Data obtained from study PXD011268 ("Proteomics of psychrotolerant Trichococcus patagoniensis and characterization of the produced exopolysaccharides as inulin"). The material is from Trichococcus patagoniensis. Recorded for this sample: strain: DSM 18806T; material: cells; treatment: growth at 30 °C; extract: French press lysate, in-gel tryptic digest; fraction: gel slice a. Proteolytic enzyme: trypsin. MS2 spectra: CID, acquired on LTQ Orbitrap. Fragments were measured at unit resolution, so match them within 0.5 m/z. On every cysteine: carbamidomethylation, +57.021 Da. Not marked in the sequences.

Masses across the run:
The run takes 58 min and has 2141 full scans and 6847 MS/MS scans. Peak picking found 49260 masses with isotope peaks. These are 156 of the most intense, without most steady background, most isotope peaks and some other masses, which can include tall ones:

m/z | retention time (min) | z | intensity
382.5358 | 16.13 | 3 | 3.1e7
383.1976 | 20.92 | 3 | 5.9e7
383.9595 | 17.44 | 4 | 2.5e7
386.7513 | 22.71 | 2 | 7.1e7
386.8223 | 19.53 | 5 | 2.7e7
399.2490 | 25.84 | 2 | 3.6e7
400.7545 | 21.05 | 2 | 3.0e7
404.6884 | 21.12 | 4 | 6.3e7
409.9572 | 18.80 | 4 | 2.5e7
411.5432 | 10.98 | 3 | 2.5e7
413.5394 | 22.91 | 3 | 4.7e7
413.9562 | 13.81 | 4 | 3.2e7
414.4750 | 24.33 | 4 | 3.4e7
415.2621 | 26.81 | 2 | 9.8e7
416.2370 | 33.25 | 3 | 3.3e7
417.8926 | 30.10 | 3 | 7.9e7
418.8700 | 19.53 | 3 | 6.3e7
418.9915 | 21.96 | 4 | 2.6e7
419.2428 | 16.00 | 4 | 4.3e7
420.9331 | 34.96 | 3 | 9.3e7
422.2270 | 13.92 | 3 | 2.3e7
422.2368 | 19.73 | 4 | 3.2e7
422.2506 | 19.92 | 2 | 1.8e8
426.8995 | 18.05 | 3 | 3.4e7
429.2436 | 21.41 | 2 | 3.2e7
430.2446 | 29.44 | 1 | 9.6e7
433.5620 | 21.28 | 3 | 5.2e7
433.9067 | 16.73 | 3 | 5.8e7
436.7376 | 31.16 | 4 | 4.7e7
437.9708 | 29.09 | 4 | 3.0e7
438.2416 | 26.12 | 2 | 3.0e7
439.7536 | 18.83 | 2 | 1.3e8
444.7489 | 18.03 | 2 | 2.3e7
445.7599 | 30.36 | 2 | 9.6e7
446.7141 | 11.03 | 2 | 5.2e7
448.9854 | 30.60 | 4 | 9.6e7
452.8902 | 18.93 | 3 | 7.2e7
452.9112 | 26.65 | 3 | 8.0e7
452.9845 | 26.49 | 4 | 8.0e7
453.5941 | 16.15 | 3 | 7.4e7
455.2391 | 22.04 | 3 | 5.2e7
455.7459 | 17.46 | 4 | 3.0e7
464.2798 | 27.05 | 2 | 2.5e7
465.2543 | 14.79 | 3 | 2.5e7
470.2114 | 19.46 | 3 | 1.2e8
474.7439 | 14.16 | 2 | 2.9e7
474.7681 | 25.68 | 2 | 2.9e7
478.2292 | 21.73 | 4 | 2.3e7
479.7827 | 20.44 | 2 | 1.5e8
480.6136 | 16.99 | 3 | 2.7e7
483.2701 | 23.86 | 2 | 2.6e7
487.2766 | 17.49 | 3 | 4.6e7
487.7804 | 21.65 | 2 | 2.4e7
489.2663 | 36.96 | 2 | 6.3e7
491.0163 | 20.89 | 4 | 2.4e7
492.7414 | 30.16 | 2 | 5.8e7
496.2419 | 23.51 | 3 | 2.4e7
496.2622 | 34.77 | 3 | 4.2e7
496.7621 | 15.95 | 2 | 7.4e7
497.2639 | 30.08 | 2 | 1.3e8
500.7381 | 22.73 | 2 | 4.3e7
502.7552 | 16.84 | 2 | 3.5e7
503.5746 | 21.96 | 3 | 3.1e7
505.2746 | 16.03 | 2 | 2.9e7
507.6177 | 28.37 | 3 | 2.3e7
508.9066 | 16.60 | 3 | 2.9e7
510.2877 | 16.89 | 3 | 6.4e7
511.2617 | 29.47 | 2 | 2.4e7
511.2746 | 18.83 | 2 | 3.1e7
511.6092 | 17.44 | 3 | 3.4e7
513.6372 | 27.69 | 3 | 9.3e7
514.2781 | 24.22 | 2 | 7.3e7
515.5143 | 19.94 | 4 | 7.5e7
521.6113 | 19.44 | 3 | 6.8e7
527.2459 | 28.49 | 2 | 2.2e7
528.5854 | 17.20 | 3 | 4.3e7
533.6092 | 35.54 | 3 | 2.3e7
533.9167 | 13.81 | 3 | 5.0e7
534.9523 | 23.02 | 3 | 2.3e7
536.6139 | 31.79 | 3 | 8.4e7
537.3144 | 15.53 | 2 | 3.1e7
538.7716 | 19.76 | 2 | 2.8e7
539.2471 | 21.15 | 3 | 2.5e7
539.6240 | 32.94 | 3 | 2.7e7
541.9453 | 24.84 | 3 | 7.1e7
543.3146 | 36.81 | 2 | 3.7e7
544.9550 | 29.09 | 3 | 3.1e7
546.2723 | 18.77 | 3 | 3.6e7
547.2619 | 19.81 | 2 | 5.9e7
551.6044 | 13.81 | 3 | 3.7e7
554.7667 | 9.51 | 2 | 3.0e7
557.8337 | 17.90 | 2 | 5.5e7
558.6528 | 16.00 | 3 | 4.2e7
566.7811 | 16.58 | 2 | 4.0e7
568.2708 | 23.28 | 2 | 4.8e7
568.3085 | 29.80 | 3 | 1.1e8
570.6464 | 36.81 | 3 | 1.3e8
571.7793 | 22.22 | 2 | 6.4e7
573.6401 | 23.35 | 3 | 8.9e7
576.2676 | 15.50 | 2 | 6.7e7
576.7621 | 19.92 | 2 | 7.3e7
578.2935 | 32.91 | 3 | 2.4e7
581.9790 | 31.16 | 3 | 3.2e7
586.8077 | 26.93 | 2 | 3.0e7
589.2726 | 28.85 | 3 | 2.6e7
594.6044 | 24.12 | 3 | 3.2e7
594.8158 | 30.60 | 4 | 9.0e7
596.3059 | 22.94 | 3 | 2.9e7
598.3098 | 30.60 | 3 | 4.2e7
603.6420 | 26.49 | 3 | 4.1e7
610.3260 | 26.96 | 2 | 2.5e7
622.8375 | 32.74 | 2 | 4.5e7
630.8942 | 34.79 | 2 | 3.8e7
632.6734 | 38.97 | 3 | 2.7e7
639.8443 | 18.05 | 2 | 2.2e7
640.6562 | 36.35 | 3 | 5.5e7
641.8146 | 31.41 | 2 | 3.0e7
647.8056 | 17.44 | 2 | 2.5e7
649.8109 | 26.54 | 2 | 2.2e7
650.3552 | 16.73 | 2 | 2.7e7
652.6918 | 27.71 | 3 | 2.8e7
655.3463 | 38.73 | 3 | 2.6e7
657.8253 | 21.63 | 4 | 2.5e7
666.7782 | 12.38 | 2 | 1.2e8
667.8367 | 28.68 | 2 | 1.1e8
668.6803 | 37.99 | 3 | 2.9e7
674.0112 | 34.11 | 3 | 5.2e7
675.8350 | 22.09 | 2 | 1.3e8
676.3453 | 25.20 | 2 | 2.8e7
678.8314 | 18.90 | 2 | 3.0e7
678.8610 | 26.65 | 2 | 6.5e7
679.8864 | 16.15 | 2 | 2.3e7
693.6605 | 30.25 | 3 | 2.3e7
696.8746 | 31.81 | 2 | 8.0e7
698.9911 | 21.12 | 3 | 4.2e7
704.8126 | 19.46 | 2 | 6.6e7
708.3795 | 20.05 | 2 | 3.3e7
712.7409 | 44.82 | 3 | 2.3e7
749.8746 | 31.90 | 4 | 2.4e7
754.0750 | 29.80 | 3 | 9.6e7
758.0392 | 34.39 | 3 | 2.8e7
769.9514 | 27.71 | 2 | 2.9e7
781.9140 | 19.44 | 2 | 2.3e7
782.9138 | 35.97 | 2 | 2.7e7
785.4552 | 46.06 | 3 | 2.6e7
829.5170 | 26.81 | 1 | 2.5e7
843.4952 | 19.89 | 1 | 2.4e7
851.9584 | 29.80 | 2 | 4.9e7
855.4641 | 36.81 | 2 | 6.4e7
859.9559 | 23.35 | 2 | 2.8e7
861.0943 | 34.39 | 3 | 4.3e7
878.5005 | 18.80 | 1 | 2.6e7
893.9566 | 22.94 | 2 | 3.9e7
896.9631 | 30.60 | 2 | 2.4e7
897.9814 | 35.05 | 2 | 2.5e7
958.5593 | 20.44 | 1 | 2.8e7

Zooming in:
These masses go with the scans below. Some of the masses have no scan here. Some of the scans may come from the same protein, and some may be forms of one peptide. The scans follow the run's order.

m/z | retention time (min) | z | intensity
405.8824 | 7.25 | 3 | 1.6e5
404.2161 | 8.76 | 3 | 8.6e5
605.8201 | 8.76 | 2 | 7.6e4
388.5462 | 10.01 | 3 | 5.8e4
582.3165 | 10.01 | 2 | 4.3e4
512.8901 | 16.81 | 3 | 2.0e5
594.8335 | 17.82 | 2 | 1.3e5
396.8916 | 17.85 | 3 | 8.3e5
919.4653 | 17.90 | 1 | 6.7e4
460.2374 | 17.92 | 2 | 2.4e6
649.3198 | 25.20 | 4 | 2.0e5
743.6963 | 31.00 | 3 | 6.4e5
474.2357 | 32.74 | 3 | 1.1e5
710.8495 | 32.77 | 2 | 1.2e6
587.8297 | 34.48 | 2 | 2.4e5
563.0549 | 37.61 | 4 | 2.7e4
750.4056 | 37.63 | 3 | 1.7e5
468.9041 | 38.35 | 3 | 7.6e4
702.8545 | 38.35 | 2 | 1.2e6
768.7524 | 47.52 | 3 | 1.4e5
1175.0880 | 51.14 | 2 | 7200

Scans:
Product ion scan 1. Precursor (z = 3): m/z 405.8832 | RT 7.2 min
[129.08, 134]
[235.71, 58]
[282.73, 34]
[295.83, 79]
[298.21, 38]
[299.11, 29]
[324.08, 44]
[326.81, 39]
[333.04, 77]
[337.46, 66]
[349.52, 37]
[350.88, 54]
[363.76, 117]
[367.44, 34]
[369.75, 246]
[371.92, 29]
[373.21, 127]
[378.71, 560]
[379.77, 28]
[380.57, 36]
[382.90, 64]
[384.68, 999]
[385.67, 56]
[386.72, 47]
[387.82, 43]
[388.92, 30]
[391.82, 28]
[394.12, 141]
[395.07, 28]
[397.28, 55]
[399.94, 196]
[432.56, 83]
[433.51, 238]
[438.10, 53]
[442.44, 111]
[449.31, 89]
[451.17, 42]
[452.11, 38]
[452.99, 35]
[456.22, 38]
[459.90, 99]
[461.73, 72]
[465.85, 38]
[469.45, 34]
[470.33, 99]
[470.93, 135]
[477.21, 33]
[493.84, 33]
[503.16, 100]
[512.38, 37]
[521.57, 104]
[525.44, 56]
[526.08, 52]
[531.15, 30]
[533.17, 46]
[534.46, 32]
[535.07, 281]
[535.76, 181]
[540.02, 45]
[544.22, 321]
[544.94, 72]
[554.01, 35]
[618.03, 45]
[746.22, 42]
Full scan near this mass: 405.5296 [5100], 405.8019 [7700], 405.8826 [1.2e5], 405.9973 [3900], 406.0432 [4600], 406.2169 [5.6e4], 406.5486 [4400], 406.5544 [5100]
Interpreted peaks:
470.33  y3
470.93  y7++
442.44  b7++
535.76  b8++
129.08  y1-H2O
433.51  b7-H2O++
399.94  p-H2O+++
Proposed peptides:
1. M(+15.99)KENVKHWK 0.95

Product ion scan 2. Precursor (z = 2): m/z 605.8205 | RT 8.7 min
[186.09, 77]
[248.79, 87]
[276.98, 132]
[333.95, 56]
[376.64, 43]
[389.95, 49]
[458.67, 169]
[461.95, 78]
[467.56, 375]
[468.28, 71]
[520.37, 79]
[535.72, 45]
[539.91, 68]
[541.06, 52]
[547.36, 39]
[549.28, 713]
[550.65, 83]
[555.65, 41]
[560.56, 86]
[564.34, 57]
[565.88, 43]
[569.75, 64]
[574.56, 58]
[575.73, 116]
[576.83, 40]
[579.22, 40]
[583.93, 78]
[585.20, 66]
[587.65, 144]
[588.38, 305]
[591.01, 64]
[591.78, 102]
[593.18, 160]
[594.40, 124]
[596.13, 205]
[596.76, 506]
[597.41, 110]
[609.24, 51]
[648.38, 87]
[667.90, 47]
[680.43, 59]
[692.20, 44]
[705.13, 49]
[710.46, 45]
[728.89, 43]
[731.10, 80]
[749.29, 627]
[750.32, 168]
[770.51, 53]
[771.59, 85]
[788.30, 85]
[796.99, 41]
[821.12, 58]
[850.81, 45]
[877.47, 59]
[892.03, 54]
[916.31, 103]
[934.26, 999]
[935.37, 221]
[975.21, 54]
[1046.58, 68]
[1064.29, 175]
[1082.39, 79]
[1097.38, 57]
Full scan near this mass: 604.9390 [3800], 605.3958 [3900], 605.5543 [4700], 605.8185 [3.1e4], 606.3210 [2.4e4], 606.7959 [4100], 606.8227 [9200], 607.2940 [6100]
Interpreted peaks:
389.95  y4
648.38  y6
749.29  y7
877.47  y8
934.26  y9
467.56  y9++
1097.38  y10
549.28  y10++
276.98  b2
333.95  b3
461.95  b4
692.20  b6
821.12  b7
1064.29  b10
916.31  y9-H2O
458.67  y9-H2O++
975.21  b9-H2O
248.79  a2
596.76  p-H2O++
750.32  y7 13C
935.37  y9 13C
Proposed peptides:
1. IYGKTEEATAK 0.99

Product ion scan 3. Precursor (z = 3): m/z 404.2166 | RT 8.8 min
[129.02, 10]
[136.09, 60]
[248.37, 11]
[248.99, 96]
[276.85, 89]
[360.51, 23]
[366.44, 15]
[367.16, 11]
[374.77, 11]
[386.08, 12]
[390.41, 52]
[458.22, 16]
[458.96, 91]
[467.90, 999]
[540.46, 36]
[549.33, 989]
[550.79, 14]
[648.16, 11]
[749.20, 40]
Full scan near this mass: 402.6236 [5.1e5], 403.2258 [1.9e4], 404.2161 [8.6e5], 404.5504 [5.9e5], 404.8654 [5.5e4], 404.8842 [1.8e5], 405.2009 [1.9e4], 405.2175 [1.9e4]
Same neutral mass as scan 2, at another charge and at about the same time. The peaks in common include scan 2's b2, y6, y7, y9++ and y10++.
Interpreted peaks:
648.16  y6
749.20  y7
467.90  y9++
549.33  y10++
276.85  b2
360.51  y10-H2O+++
248.99  a2
458.96  y9-H2O++ or y9-NH3++
136.09  imm. Y
Proposed peptides:
1. IYGKTEEATAK 0.99

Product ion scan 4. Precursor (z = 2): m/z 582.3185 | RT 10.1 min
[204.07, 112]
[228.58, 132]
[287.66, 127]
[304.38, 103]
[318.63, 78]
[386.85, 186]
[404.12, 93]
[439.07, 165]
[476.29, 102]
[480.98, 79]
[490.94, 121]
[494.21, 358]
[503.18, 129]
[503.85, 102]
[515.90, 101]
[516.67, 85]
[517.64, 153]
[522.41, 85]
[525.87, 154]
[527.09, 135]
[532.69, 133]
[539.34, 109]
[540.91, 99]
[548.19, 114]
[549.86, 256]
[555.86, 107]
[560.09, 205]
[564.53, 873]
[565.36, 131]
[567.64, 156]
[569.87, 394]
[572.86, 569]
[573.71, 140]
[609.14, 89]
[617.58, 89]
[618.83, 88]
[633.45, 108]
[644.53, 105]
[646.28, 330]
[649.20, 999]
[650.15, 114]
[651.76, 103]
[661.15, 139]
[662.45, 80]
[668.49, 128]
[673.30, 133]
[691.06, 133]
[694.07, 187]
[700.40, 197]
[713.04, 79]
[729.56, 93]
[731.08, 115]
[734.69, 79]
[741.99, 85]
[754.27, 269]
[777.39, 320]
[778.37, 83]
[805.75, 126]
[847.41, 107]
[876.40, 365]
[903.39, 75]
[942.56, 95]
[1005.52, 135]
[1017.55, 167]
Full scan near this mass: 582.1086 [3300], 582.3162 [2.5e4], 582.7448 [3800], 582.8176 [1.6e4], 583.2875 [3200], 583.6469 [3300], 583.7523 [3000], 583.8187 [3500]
Interpreted peaks:
204.07  y2
404.12  y4
649.20  y7
777.39  y8
876.40  y9
1005.52  y10
503.18  y10++
673.30  b7
847.41  b9
480.98  b10++
1017.55  b11
572.86  p-H2O++
650.15  y7 13C
778.37  y8 13C
Proposed peptides:
1. SAEVKASSSLGK 0.99

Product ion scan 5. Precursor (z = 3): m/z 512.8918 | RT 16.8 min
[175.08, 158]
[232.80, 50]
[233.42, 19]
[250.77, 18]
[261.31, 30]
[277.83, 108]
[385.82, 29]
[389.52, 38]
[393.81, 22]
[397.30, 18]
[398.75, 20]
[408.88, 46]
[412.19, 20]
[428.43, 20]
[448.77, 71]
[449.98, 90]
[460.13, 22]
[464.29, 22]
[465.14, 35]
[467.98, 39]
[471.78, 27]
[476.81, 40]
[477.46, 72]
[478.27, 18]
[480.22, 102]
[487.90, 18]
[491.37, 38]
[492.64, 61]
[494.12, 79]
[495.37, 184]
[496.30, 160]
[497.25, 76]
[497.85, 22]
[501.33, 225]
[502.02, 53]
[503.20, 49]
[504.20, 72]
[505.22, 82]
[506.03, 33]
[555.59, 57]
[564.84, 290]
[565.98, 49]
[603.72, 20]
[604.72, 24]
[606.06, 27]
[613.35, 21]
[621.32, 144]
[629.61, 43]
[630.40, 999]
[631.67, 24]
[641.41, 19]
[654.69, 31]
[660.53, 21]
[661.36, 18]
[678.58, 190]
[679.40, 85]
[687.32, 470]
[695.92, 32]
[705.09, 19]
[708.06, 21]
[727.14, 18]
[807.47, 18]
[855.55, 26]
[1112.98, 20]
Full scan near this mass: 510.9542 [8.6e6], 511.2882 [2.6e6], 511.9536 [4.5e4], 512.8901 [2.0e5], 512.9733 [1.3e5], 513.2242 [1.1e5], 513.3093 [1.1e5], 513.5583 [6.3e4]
Interpreted peaks:
385.82  y6++
449.98  y7++
564.84  y9++
630.40  y10++
687.32  y11++
277.83  b2
695.92  b11++
505.22  y8-H2O++
678.58  y11-H2O++
501.33  b8-H2O++ or y4-NH3
621.32  b5-H2O or y10-H2O++
Proposed peptides:
1. YNMTEQDHELEK 0.99

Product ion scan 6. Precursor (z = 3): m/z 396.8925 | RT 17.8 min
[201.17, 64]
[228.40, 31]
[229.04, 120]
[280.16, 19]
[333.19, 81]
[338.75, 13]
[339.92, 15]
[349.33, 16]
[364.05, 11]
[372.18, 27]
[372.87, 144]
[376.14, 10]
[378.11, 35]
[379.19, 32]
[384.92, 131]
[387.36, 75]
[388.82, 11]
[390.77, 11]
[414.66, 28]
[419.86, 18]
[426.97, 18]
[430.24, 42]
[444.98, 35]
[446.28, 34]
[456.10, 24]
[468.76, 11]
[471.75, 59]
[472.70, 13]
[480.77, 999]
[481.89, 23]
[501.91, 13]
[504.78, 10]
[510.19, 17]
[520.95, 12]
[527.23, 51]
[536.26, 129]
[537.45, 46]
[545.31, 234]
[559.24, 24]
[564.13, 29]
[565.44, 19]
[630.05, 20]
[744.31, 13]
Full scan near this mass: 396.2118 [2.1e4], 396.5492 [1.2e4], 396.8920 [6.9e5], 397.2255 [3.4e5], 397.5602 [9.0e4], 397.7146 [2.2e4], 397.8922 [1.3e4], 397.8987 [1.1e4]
Interpreted peaks:
333.19  y3
446.28  y4
559.24  y5
372.87  y7++
430.24  y8++
480.77  y9++
545.31  y10++
229.04  b2
444.98  b4
372.18  b7++
471.75  y9-H2O++
536.26  y10-H2O++
201.17  a2
Proposed peptides:
1. VETDGKLLTGR 0.99

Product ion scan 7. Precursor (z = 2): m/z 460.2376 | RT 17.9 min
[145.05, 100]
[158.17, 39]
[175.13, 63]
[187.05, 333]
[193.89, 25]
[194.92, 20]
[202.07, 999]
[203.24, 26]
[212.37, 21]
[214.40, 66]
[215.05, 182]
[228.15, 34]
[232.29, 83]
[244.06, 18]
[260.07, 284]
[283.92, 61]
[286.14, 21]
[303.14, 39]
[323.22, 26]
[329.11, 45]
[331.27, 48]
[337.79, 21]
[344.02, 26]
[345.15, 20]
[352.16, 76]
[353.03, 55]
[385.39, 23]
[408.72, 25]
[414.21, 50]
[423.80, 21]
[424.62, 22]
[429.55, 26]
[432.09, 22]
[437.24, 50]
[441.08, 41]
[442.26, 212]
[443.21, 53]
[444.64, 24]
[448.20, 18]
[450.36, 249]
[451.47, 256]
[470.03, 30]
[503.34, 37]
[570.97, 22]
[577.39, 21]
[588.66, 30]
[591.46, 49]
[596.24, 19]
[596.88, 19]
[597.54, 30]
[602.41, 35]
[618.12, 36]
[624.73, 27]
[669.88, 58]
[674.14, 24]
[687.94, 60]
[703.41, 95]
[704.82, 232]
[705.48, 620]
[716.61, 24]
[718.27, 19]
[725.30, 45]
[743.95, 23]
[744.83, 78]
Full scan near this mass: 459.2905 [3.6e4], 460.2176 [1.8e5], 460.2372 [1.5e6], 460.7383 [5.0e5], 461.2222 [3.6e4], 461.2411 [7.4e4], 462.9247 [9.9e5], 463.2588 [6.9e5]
Interpreted peaks:
175.13  y1
232.29  y2
331.27  y3
591.46  y5
705.48  y6
215.05  b2
329.11  b3
158.17  y1-NH3
187.05  a2
451.47  p-H2O++
Proposed peptides:
1. TINEMVGR 0.95

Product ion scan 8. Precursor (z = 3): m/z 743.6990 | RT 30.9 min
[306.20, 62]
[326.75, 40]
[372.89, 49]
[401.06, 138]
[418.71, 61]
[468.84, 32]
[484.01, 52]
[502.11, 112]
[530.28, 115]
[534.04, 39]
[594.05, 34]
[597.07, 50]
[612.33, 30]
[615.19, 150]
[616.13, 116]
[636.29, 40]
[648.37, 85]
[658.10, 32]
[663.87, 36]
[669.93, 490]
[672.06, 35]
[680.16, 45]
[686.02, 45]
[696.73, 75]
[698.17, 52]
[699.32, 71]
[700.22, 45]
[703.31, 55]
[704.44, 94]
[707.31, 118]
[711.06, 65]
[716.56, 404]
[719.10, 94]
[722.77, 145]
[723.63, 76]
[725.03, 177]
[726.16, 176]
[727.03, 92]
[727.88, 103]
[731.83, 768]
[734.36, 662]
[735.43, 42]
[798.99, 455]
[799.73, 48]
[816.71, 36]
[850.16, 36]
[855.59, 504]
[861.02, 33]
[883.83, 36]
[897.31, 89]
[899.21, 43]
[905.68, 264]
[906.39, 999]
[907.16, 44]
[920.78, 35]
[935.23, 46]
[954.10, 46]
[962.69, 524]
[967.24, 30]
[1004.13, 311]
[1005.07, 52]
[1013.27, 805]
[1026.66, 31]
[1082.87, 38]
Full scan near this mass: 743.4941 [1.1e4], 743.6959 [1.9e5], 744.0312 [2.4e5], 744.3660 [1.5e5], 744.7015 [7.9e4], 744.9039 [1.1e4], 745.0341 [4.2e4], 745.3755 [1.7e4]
Interpreted peaks:
703.31  y8
648.37  y13++
734.36  y15++
798.99  y16++
855.59  y17++
906.39  y18++
962.69  y19++
1013.27  y20++
725.03  y21+++
306.20  b3
707.31  b13++
401.06  b4-H2O
502.11  b5-H2O
615.19  b6-H2O
Proposed peptides:
1. GM(+15.99)TLTLEGDSNDYIGKGLSGGK 0.90

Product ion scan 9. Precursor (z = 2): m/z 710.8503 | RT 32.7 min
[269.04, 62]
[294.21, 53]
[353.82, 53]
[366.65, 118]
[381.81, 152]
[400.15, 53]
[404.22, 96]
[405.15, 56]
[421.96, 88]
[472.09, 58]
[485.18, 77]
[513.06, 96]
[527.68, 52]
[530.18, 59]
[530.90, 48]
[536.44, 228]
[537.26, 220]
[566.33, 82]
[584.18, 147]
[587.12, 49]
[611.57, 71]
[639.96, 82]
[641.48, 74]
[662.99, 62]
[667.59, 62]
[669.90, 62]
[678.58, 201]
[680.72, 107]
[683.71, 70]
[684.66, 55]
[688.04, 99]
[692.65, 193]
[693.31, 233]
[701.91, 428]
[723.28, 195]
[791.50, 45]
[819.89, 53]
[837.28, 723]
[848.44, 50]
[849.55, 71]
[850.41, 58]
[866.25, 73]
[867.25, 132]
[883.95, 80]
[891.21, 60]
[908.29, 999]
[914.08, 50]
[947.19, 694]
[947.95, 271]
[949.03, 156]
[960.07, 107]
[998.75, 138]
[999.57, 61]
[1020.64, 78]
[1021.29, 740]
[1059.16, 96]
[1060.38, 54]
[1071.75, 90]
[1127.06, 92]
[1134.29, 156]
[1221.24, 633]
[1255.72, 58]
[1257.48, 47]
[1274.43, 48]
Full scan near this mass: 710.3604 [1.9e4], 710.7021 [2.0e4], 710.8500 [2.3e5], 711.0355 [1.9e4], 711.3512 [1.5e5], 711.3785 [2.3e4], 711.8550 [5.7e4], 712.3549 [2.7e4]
Interpreted peaks:
294.21  y2
421.96  y3
723.28  y5
837.28  y6
908.29  y7
1021.29  y8
1134.29  y9
1221.24  y10
400.15  b4
513.06  b5
584.18  b6
1274.43  b11
404.22  y3-H2O
891.21  y7-NH3
269.04  b3-H2O
566.33  b6-H2O
866.25  b8-H2O
867.25  b8-NH3
1257.48  b11-NH3
485.18  a5
701.91  p-H2O++
Proposed peptides:
1. AQSILANWDQM(+15.99)K 0.99

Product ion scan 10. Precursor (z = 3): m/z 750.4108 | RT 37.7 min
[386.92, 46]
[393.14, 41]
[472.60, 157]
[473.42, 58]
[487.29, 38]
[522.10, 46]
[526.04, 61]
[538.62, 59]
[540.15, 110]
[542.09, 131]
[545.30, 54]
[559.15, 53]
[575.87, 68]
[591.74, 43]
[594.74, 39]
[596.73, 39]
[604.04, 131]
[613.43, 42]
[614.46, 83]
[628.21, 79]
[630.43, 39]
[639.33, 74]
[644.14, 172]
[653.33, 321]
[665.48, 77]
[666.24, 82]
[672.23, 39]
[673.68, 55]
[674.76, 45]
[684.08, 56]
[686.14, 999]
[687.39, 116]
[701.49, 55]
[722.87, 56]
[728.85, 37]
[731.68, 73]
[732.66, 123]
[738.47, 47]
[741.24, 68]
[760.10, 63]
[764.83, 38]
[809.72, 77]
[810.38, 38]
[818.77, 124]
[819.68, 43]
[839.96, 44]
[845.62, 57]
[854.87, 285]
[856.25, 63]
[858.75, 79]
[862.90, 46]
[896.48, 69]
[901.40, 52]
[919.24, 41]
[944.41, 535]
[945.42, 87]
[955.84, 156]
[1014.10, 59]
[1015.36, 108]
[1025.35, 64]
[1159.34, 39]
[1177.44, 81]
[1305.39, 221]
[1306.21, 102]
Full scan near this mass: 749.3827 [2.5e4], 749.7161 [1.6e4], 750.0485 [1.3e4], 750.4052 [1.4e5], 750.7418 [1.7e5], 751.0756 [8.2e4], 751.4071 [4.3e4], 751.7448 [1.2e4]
Interpreted peaks:
542.09  y5
944.41  y9
472.60  y9++
1025.35  y19++
628.21  b6
901.40  b9
1177.44  b11
1305.39  b12
653.33  b12++
818.77  b15++
854.87  b16++
644.14  b12-H2O++
666.24  y7-H2O or y12-NH3++
945.42  y9 13C
1306.21  b12 13C
Proposed peptides:
1. AKTVDLSSVLYQPYAAPNVGR 0.99

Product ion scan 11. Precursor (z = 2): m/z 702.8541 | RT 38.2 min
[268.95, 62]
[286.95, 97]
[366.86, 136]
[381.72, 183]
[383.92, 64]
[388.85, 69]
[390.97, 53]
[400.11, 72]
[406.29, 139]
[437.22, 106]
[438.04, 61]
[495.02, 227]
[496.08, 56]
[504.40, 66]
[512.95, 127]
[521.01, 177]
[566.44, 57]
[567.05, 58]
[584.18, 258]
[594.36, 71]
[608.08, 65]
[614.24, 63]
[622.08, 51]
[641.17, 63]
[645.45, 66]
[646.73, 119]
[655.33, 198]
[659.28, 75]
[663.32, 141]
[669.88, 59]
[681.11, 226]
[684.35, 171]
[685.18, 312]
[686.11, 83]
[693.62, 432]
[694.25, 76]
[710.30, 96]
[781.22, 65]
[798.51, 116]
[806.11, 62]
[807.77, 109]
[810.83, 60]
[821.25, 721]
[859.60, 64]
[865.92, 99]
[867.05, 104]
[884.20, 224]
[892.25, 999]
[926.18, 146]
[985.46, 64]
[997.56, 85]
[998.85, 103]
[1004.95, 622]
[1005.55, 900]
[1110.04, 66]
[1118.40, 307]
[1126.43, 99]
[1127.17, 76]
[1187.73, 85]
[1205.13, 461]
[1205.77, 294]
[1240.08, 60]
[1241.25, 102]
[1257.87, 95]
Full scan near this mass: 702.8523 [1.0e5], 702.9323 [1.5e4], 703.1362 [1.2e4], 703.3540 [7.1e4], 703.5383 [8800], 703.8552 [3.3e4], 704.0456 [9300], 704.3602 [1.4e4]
Relative to scan 9, this peptide measures about 15.99 Da lighter. Shared peaks include that scan's b4, b5 and b6. Shifted by that mass: scan 9's y3 to 406.29, y6 to 821.25, y7 to 892.25, y8 to 1005.55, y9 to 1118.40.
Interpreted peaks:
406.29  y3
521.01  y4
821.25  y6
892.25  y7
1005.55  y8
1118.40  y9
1205.13  y10
286.95  b3
400.11  b4
512.95  b5
584.18  b6
884.20  b8
268.95  b3-H2O
495.02  b5-H2O
567.05  b6-NH3
681.11  b7-NH3
693.62  p-H2O++
Proposed peptides:
1. AQSILANWDQMK 0.99

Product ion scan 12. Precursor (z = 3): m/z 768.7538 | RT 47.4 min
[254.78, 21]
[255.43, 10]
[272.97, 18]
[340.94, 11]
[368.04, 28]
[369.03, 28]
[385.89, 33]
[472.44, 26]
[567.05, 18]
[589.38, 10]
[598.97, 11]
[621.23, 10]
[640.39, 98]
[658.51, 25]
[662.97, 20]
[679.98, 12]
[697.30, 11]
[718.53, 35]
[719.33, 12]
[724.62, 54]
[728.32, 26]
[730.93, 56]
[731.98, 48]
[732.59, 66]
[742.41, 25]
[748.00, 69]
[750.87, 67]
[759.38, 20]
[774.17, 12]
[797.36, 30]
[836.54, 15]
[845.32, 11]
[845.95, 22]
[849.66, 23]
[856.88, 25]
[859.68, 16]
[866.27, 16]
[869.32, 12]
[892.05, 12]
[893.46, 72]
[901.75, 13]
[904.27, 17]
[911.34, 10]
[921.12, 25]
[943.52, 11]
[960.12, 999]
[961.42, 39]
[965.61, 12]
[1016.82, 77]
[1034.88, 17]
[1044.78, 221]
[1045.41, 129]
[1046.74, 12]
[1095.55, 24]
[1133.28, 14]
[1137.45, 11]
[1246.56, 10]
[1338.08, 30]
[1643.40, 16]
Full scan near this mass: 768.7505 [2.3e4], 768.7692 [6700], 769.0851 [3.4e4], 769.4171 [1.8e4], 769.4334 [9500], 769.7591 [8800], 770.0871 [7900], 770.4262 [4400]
Interpreted peaks:
960.12  y17++
640.39  y17+++
1016.82  y18++
1044.78  y19++
1095.55  y20++
730.93  y20+++
797.36  y7-H2O
893.46  b8-H2O
Proposed peptides:
1. NTGLPWELGLAEAHQTLVLNK 0.90

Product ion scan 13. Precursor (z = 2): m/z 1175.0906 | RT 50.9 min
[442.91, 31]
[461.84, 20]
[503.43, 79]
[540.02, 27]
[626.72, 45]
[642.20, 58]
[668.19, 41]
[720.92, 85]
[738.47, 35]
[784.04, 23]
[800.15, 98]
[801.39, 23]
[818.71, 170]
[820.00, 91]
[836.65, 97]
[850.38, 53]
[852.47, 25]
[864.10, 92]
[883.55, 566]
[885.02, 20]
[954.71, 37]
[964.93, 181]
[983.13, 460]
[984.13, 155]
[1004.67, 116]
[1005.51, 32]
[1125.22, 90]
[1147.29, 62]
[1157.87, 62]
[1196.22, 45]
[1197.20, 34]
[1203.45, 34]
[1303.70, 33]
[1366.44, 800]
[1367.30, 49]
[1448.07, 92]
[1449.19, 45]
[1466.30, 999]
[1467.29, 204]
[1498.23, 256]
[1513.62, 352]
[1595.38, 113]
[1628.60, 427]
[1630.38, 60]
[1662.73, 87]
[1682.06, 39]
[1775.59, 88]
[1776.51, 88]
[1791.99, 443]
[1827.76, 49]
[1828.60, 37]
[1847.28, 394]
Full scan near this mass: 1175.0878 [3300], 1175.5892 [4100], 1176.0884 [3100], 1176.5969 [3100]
Interpreted peaks:
883.55  y9
1366.44  y14
1513.62  y15
1628.60  y16
1791.99  y17
1004.67  y19++
442.91  b4
720.92  b6
983.13  b8
1466.30  b13
1662.73  b15
1775.59  b16
540.02  b5-H2O
984.13  b8 13C
1467.29  b13 13C
1776.51  b16 13C
Proposed peptides:
1. DLLTDYDFPGDDVPVIAGSALR 0.99

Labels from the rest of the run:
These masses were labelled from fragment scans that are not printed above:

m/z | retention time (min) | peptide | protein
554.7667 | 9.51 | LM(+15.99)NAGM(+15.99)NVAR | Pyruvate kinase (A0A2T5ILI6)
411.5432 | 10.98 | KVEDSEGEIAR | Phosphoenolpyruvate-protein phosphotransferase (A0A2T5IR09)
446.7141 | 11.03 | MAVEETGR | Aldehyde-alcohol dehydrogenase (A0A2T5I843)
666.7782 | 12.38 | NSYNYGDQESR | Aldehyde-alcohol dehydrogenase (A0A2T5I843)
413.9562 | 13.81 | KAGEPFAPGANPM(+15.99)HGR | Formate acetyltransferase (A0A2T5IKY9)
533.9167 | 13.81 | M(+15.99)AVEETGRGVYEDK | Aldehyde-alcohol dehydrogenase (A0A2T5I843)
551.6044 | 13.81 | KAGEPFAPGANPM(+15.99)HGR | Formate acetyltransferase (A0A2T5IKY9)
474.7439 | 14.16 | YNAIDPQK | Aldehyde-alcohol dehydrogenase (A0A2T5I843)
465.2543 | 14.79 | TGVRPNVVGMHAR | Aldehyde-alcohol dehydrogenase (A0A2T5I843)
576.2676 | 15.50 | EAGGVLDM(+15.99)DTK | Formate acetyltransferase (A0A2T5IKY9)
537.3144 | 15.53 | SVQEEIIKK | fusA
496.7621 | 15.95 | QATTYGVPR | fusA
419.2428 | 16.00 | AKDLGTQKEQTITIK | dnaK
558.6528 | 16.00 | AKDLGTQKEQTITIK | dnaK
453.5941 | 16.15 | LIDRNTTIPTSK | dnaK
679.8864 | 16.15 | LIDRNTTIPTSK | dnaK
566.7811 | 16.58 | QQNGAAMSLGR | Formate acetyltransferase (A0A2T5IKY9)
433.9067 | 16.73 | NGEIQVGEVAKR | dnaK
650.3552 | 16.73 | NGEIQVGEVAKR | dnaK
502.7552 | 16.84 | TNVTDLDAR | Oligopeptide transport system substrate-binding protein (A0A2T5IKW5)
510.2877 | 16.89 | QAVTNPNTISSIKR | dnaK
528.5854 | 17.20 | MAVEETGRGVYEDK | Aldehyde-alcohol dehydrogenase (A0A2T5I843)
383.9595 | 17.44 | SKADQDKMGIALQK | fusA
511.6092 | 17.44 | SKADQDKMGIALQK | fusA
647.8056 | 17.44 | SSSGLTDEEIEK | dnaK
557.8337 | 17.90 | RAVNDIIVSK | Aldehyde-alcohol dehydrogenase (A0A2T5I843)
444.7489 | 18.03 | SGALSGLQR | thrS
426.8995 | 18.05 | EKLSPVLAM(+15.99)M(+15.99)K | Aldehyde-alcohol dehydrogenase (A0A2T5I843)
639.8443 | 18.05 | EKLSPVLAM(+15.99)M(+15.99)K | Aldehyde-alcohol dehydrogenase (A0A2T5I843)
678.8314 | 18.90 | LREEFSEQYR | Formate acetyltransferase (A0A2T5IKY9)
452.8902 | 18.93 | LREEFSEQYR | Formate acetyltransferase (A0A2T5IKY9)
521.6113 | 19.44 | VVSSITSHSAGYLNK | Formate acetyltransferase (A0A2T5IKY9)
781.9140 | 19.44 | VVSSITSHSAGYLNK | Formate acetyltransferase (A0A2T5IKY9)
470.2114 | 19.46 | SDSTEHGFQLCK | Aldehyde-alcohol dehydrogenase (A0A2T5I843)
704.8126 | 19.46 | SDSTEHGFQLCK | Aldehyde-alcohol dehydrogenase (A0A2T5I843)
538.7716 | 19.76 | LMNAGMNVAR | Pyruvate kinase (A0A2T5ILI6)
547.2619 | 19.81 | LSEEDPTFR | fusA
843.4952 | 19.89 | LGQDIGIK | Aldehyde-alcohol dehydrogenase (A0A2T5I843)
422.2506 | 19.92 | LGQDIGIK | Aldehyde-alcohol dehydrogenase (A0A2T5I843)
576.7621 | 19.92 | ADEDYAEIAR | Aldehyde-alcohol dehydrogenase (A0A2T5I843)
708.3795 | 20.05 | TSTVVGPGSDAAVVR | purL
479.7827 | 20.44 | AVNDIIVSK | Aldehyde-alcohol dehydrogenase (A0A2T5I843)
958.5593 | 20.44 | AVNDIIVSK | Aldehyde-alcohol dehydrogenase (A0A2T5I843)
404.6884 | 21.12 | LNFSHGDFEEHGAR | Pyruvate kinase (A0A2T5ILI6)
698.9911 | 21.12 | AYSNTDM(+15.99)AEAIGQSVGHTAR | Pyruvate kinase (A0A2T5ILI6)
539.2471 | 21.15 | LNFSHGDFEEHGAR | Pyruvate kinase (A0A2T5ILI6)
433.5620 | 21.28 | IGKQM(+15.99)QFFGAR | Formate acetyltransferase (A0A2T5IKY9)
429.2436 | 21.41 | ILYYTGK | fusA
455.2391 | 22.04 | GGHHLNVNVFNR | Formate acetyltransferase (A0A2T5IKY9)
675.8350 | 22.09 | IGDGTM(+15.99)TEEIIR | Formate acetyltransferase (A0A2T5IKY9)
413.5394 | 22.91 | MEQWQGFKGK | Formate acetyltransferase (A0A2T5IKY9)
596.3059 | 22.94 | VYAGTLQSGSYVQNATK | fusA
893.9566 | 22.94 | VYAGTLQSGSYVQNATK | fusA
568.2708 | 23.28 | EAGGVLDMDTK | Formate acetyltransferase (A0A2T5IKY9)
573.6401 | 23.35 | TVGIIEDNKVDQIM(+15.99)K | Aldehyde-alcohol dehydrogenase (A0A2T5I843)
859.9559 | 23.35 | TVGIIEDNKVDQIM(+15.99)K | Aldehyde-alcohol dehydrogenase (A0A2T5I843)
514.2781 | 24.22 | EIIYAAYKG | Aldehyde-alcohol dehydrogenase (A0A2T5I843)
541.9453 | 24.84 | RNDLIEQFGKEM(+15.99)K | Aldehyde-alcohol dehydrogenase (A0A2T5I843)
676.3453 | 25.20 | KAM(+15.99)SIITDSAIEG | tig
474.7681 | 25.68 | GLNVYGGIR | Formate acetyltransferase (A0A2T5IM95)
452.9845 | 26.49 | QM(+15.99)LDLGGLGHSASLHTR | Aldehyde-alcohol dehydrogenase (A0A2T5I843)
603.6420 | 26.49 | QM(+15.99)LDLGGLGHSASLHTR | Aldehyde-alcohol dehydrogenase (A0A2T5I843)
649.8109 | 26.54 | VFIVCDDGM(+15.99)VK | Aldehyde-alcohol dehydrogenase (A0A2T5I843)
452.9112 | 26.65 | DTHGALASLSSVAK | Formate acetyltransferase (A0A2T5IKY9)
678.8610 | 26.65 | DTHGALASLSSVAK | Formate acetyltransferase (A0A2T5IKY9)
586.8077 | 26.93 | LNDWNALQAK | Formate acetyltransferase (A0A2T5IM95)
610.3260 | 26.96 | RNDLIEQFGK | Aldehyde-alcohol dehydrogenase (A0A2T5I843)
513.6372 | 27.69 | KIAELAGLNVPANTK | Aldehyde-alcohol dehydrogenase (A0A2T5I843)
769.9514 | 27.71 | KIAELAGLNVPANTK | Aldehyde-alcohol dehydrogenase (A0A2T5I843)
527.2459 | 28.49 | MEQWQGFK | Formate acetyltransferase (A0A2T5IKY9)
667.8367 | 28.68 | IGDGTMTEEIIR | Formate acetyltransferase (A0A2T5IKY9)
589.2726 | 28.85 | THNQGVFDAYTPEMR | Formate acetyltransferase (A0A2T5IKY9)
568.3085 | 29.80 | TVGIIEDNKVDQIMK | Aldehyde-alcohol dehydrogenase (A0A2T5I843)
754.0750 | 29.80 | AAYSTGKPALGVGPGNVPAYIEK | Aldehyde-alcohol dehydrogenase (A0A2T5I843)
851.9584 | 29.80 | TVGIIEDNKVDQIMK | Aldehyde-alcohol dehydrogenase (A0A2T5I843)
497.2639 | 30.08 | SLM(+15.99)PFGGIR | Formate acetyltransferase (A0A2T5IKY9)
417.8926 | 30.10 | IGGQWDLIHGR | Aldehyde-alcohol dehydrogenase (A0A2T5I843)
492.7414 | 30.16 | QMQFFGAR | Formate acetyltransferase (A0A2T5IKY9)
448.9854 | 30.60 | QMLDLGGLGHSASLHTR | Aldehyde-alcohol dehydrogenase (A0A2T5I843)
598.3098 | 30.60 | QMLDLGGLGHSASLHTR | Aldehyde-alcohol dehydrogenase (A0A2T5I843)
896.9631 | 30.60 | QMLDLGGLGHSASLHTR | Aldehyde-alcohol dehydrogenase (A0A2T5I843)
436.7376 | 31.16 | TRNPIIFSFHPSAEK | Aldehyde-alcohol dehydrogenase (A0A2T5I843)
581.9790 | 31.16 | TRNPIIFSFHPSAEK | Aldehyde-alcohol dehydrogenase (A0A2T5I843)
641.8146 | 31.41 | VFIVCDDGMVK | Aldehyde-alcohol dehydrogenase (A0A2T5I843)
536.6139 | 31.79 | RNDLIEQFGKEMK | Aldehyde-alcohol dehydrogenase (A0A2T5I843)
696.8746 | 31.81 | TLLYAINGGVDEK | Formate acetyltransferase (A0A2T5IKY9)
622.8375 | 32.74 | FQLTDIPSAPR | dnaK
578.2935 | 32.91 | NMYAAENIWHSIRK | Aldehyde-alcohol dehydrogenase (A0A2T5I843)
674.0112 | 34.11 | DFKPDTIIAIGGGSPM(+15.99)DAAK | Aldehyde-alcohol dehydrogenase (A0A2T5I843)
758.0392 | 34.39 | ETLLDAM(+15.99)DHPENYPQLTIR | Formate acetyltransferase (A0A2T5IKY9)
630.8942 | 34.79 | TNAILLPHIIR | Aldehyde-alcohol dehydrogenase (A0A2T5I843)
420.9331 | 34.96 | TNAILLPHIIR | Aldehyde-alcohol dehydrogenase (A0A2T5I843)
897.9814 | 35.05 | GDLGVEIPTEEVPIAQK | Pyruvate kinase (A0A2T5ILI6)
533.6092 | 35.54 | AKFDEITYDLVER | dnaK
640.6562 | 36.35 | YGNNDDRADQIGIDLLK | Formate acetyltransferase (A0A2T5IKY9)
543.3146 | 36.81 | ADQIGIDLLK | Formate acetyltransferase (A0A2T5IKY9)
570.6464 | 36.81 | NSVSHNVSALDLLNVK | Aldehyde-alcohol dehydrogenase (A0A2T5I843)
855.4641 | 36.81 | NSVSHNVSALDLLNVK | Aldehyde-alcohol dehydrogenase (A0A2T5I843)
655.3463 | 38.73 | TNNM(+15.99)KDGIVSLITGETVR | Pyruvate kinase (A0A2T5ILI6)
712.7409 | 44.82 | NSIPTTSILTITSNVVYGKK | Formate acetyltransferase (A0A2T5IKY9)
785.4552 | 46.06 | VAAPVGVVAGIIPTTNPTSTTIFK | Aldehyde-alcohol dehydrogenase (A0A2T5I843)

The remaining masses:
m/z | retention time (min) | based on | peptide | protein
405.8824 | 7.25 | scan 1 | M(+15.99)KENVKHWK | Glutamate synthase (NADH) large subunit (A0A2T5IMV9)
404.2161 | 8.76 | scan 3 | IYGKTEEATAK | DUF4097 and DUF4098 domain-containing protein YvlB (A0A2T5IMF2)
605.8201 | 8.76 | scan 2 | IYGKTEEATAK | DUF4097 and DUF4098 domain-containing protein YvlB (A0A2T5IMF2)
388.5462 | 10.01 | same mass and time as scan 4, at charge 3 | SAEVKASSSLGK | DUF4097 and DUF4098 domain-containing protein YvlB (A0A2T5IMF2)
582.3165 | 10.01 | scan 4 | SAEVKASSSLGK | DUF4097 and DUF4098 domain-containing protein YvlB (A0A2T5IMF2)
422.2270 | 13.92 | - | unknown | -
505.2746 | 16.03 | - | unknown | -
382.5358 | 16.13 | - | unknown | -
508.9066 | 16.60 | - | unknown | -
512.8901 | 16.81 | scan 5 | YNMTEQDHELEK | Glutamate synthase (NADH) large subunit (A0A2T5IMV9)
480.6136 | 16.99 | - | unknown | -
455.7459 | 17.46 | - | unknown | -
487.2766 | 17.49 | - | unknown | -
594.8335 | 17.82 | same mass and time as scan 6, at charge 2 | VETDGKLLTGR | Glutamate synthase (NADH) large subunit (A0A2T5IMV9)
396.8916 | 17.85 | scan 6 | VETDGKLLTGR | Glutamate synthase (NADH) large subunit (A0A2T5IMV9)
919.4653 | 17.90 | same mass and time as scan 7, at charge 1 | TINEMVGR | Glutamate synthase (NADH) large subunit (A0A2T5IMV9)
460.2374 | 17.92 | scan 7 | TINEMVGR | Glutamate synthase (NADH) large subunit (A0A2T5IMV9)
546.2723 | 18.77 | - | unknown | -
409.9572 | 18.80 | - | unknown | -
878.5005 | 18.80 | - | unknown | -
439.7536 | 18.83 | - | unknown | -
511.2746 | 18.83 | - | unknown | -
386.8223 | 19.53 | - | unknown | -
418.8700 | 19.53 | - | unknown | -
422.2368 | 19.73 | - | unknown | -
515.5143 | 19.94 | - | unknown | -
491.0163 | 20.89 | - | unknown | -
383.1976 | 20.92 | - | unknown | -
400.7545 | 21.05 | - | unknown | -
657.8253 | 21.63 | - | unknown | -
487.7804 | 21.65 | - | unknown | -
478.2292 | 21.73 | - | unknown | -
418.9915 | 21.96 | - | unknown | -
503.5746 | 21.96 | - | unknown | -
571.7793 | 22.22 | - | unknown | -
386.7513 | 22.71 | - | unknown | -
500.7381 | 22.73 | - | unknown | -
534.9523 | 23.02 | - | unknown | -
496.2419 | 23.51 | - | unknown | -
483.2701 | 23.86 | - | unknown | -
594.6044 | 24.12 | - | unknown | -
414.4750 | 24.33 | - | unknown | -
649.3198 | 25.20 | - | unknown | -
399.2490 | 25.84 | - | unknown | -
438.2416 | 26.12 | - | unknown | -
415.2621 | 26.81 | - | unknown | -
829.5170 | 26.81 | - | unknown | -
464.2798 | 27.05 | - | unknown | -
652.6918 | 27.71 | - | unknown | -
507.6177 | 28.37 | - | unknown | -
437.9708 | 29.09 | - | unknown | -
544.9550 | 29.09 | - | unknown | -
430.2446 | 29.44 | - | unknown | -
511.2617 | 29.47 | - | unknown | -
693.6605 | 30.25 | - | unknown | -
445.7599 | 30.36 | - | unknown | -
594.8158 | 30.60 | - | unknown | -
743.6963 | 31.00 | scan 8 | GM(+15.99)TLTLEGDSNDYIGKGLSGGK | Glutamate synthase (NADH) large subunit (A0A2T5IMV9)
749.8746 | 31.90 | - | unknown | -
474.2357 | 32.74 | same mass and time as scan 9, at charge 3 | AQSILANWDQM(+15.99)K | Glutamate synthase (NADH) large subunit (A0A2T5IMV9)
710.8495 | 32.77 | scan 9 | AQSILANWDQM(+15.99)K | Glutamate synthase (NADH) large subunit (A0A2T5IMV9)
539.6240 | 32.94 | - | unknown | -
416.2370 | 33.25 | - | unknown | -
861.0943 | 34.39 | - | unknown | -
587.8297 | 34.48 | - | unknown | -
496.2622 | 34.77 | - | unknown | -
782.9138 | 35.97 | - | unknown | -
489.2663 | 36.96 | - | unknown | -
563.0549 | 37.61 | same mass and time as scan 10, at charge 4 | AKTVDLSSVLYQPYAAPNVGR | Glutamate synthase (NADH) large subunit (A0A2T5IMV9)
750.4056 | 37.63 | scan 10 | AKTVDLSSVLYQPYAAPNVGR | Glutamate synthase (NADH) large subunit (A0A2T5IMV9)
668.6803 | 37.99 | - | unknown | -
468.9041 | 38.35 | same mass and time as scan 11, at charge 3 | AQSILANWDQMK | Glutamate synthase (NADH) large subunit (A0A2T5IMV9)
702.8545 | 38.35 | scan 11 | AQSILANWDQMK | Glutamate synthase (NADH) large subunit (A0A2T5IMV9)
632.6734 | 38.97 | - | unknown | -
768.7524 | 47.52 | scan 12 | NTGLPWELGLAEAHQTLVLNK | Glutamate synthase (NADH) large subunit (A0A2T5IMV9)
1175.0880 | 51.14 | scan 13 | DLLTDYDFPGDDVPVIAGSALR | tuf

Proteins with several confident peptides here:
- Scans 1, 5, 6, 7, 8, 9, 10, 11 and 12: 8 peptides of Glutamate synthase (NADH) large subunit (C8U37_10539, A0A2T5IMV9). These scans cover residues 1068-1088, 1095-1105, 1185-1192, 1198-1239, 1314-1335 and 1468-1479 of its 1525 residues.
- Scans 2, 3 and 4: 2 peptides of DUF4097 and DUF4098 domain-containing protein YvlB (C8U37_106140, A0A2T5IMF2). These scans cover residues 278-288 and 443-454 of its 503 residues.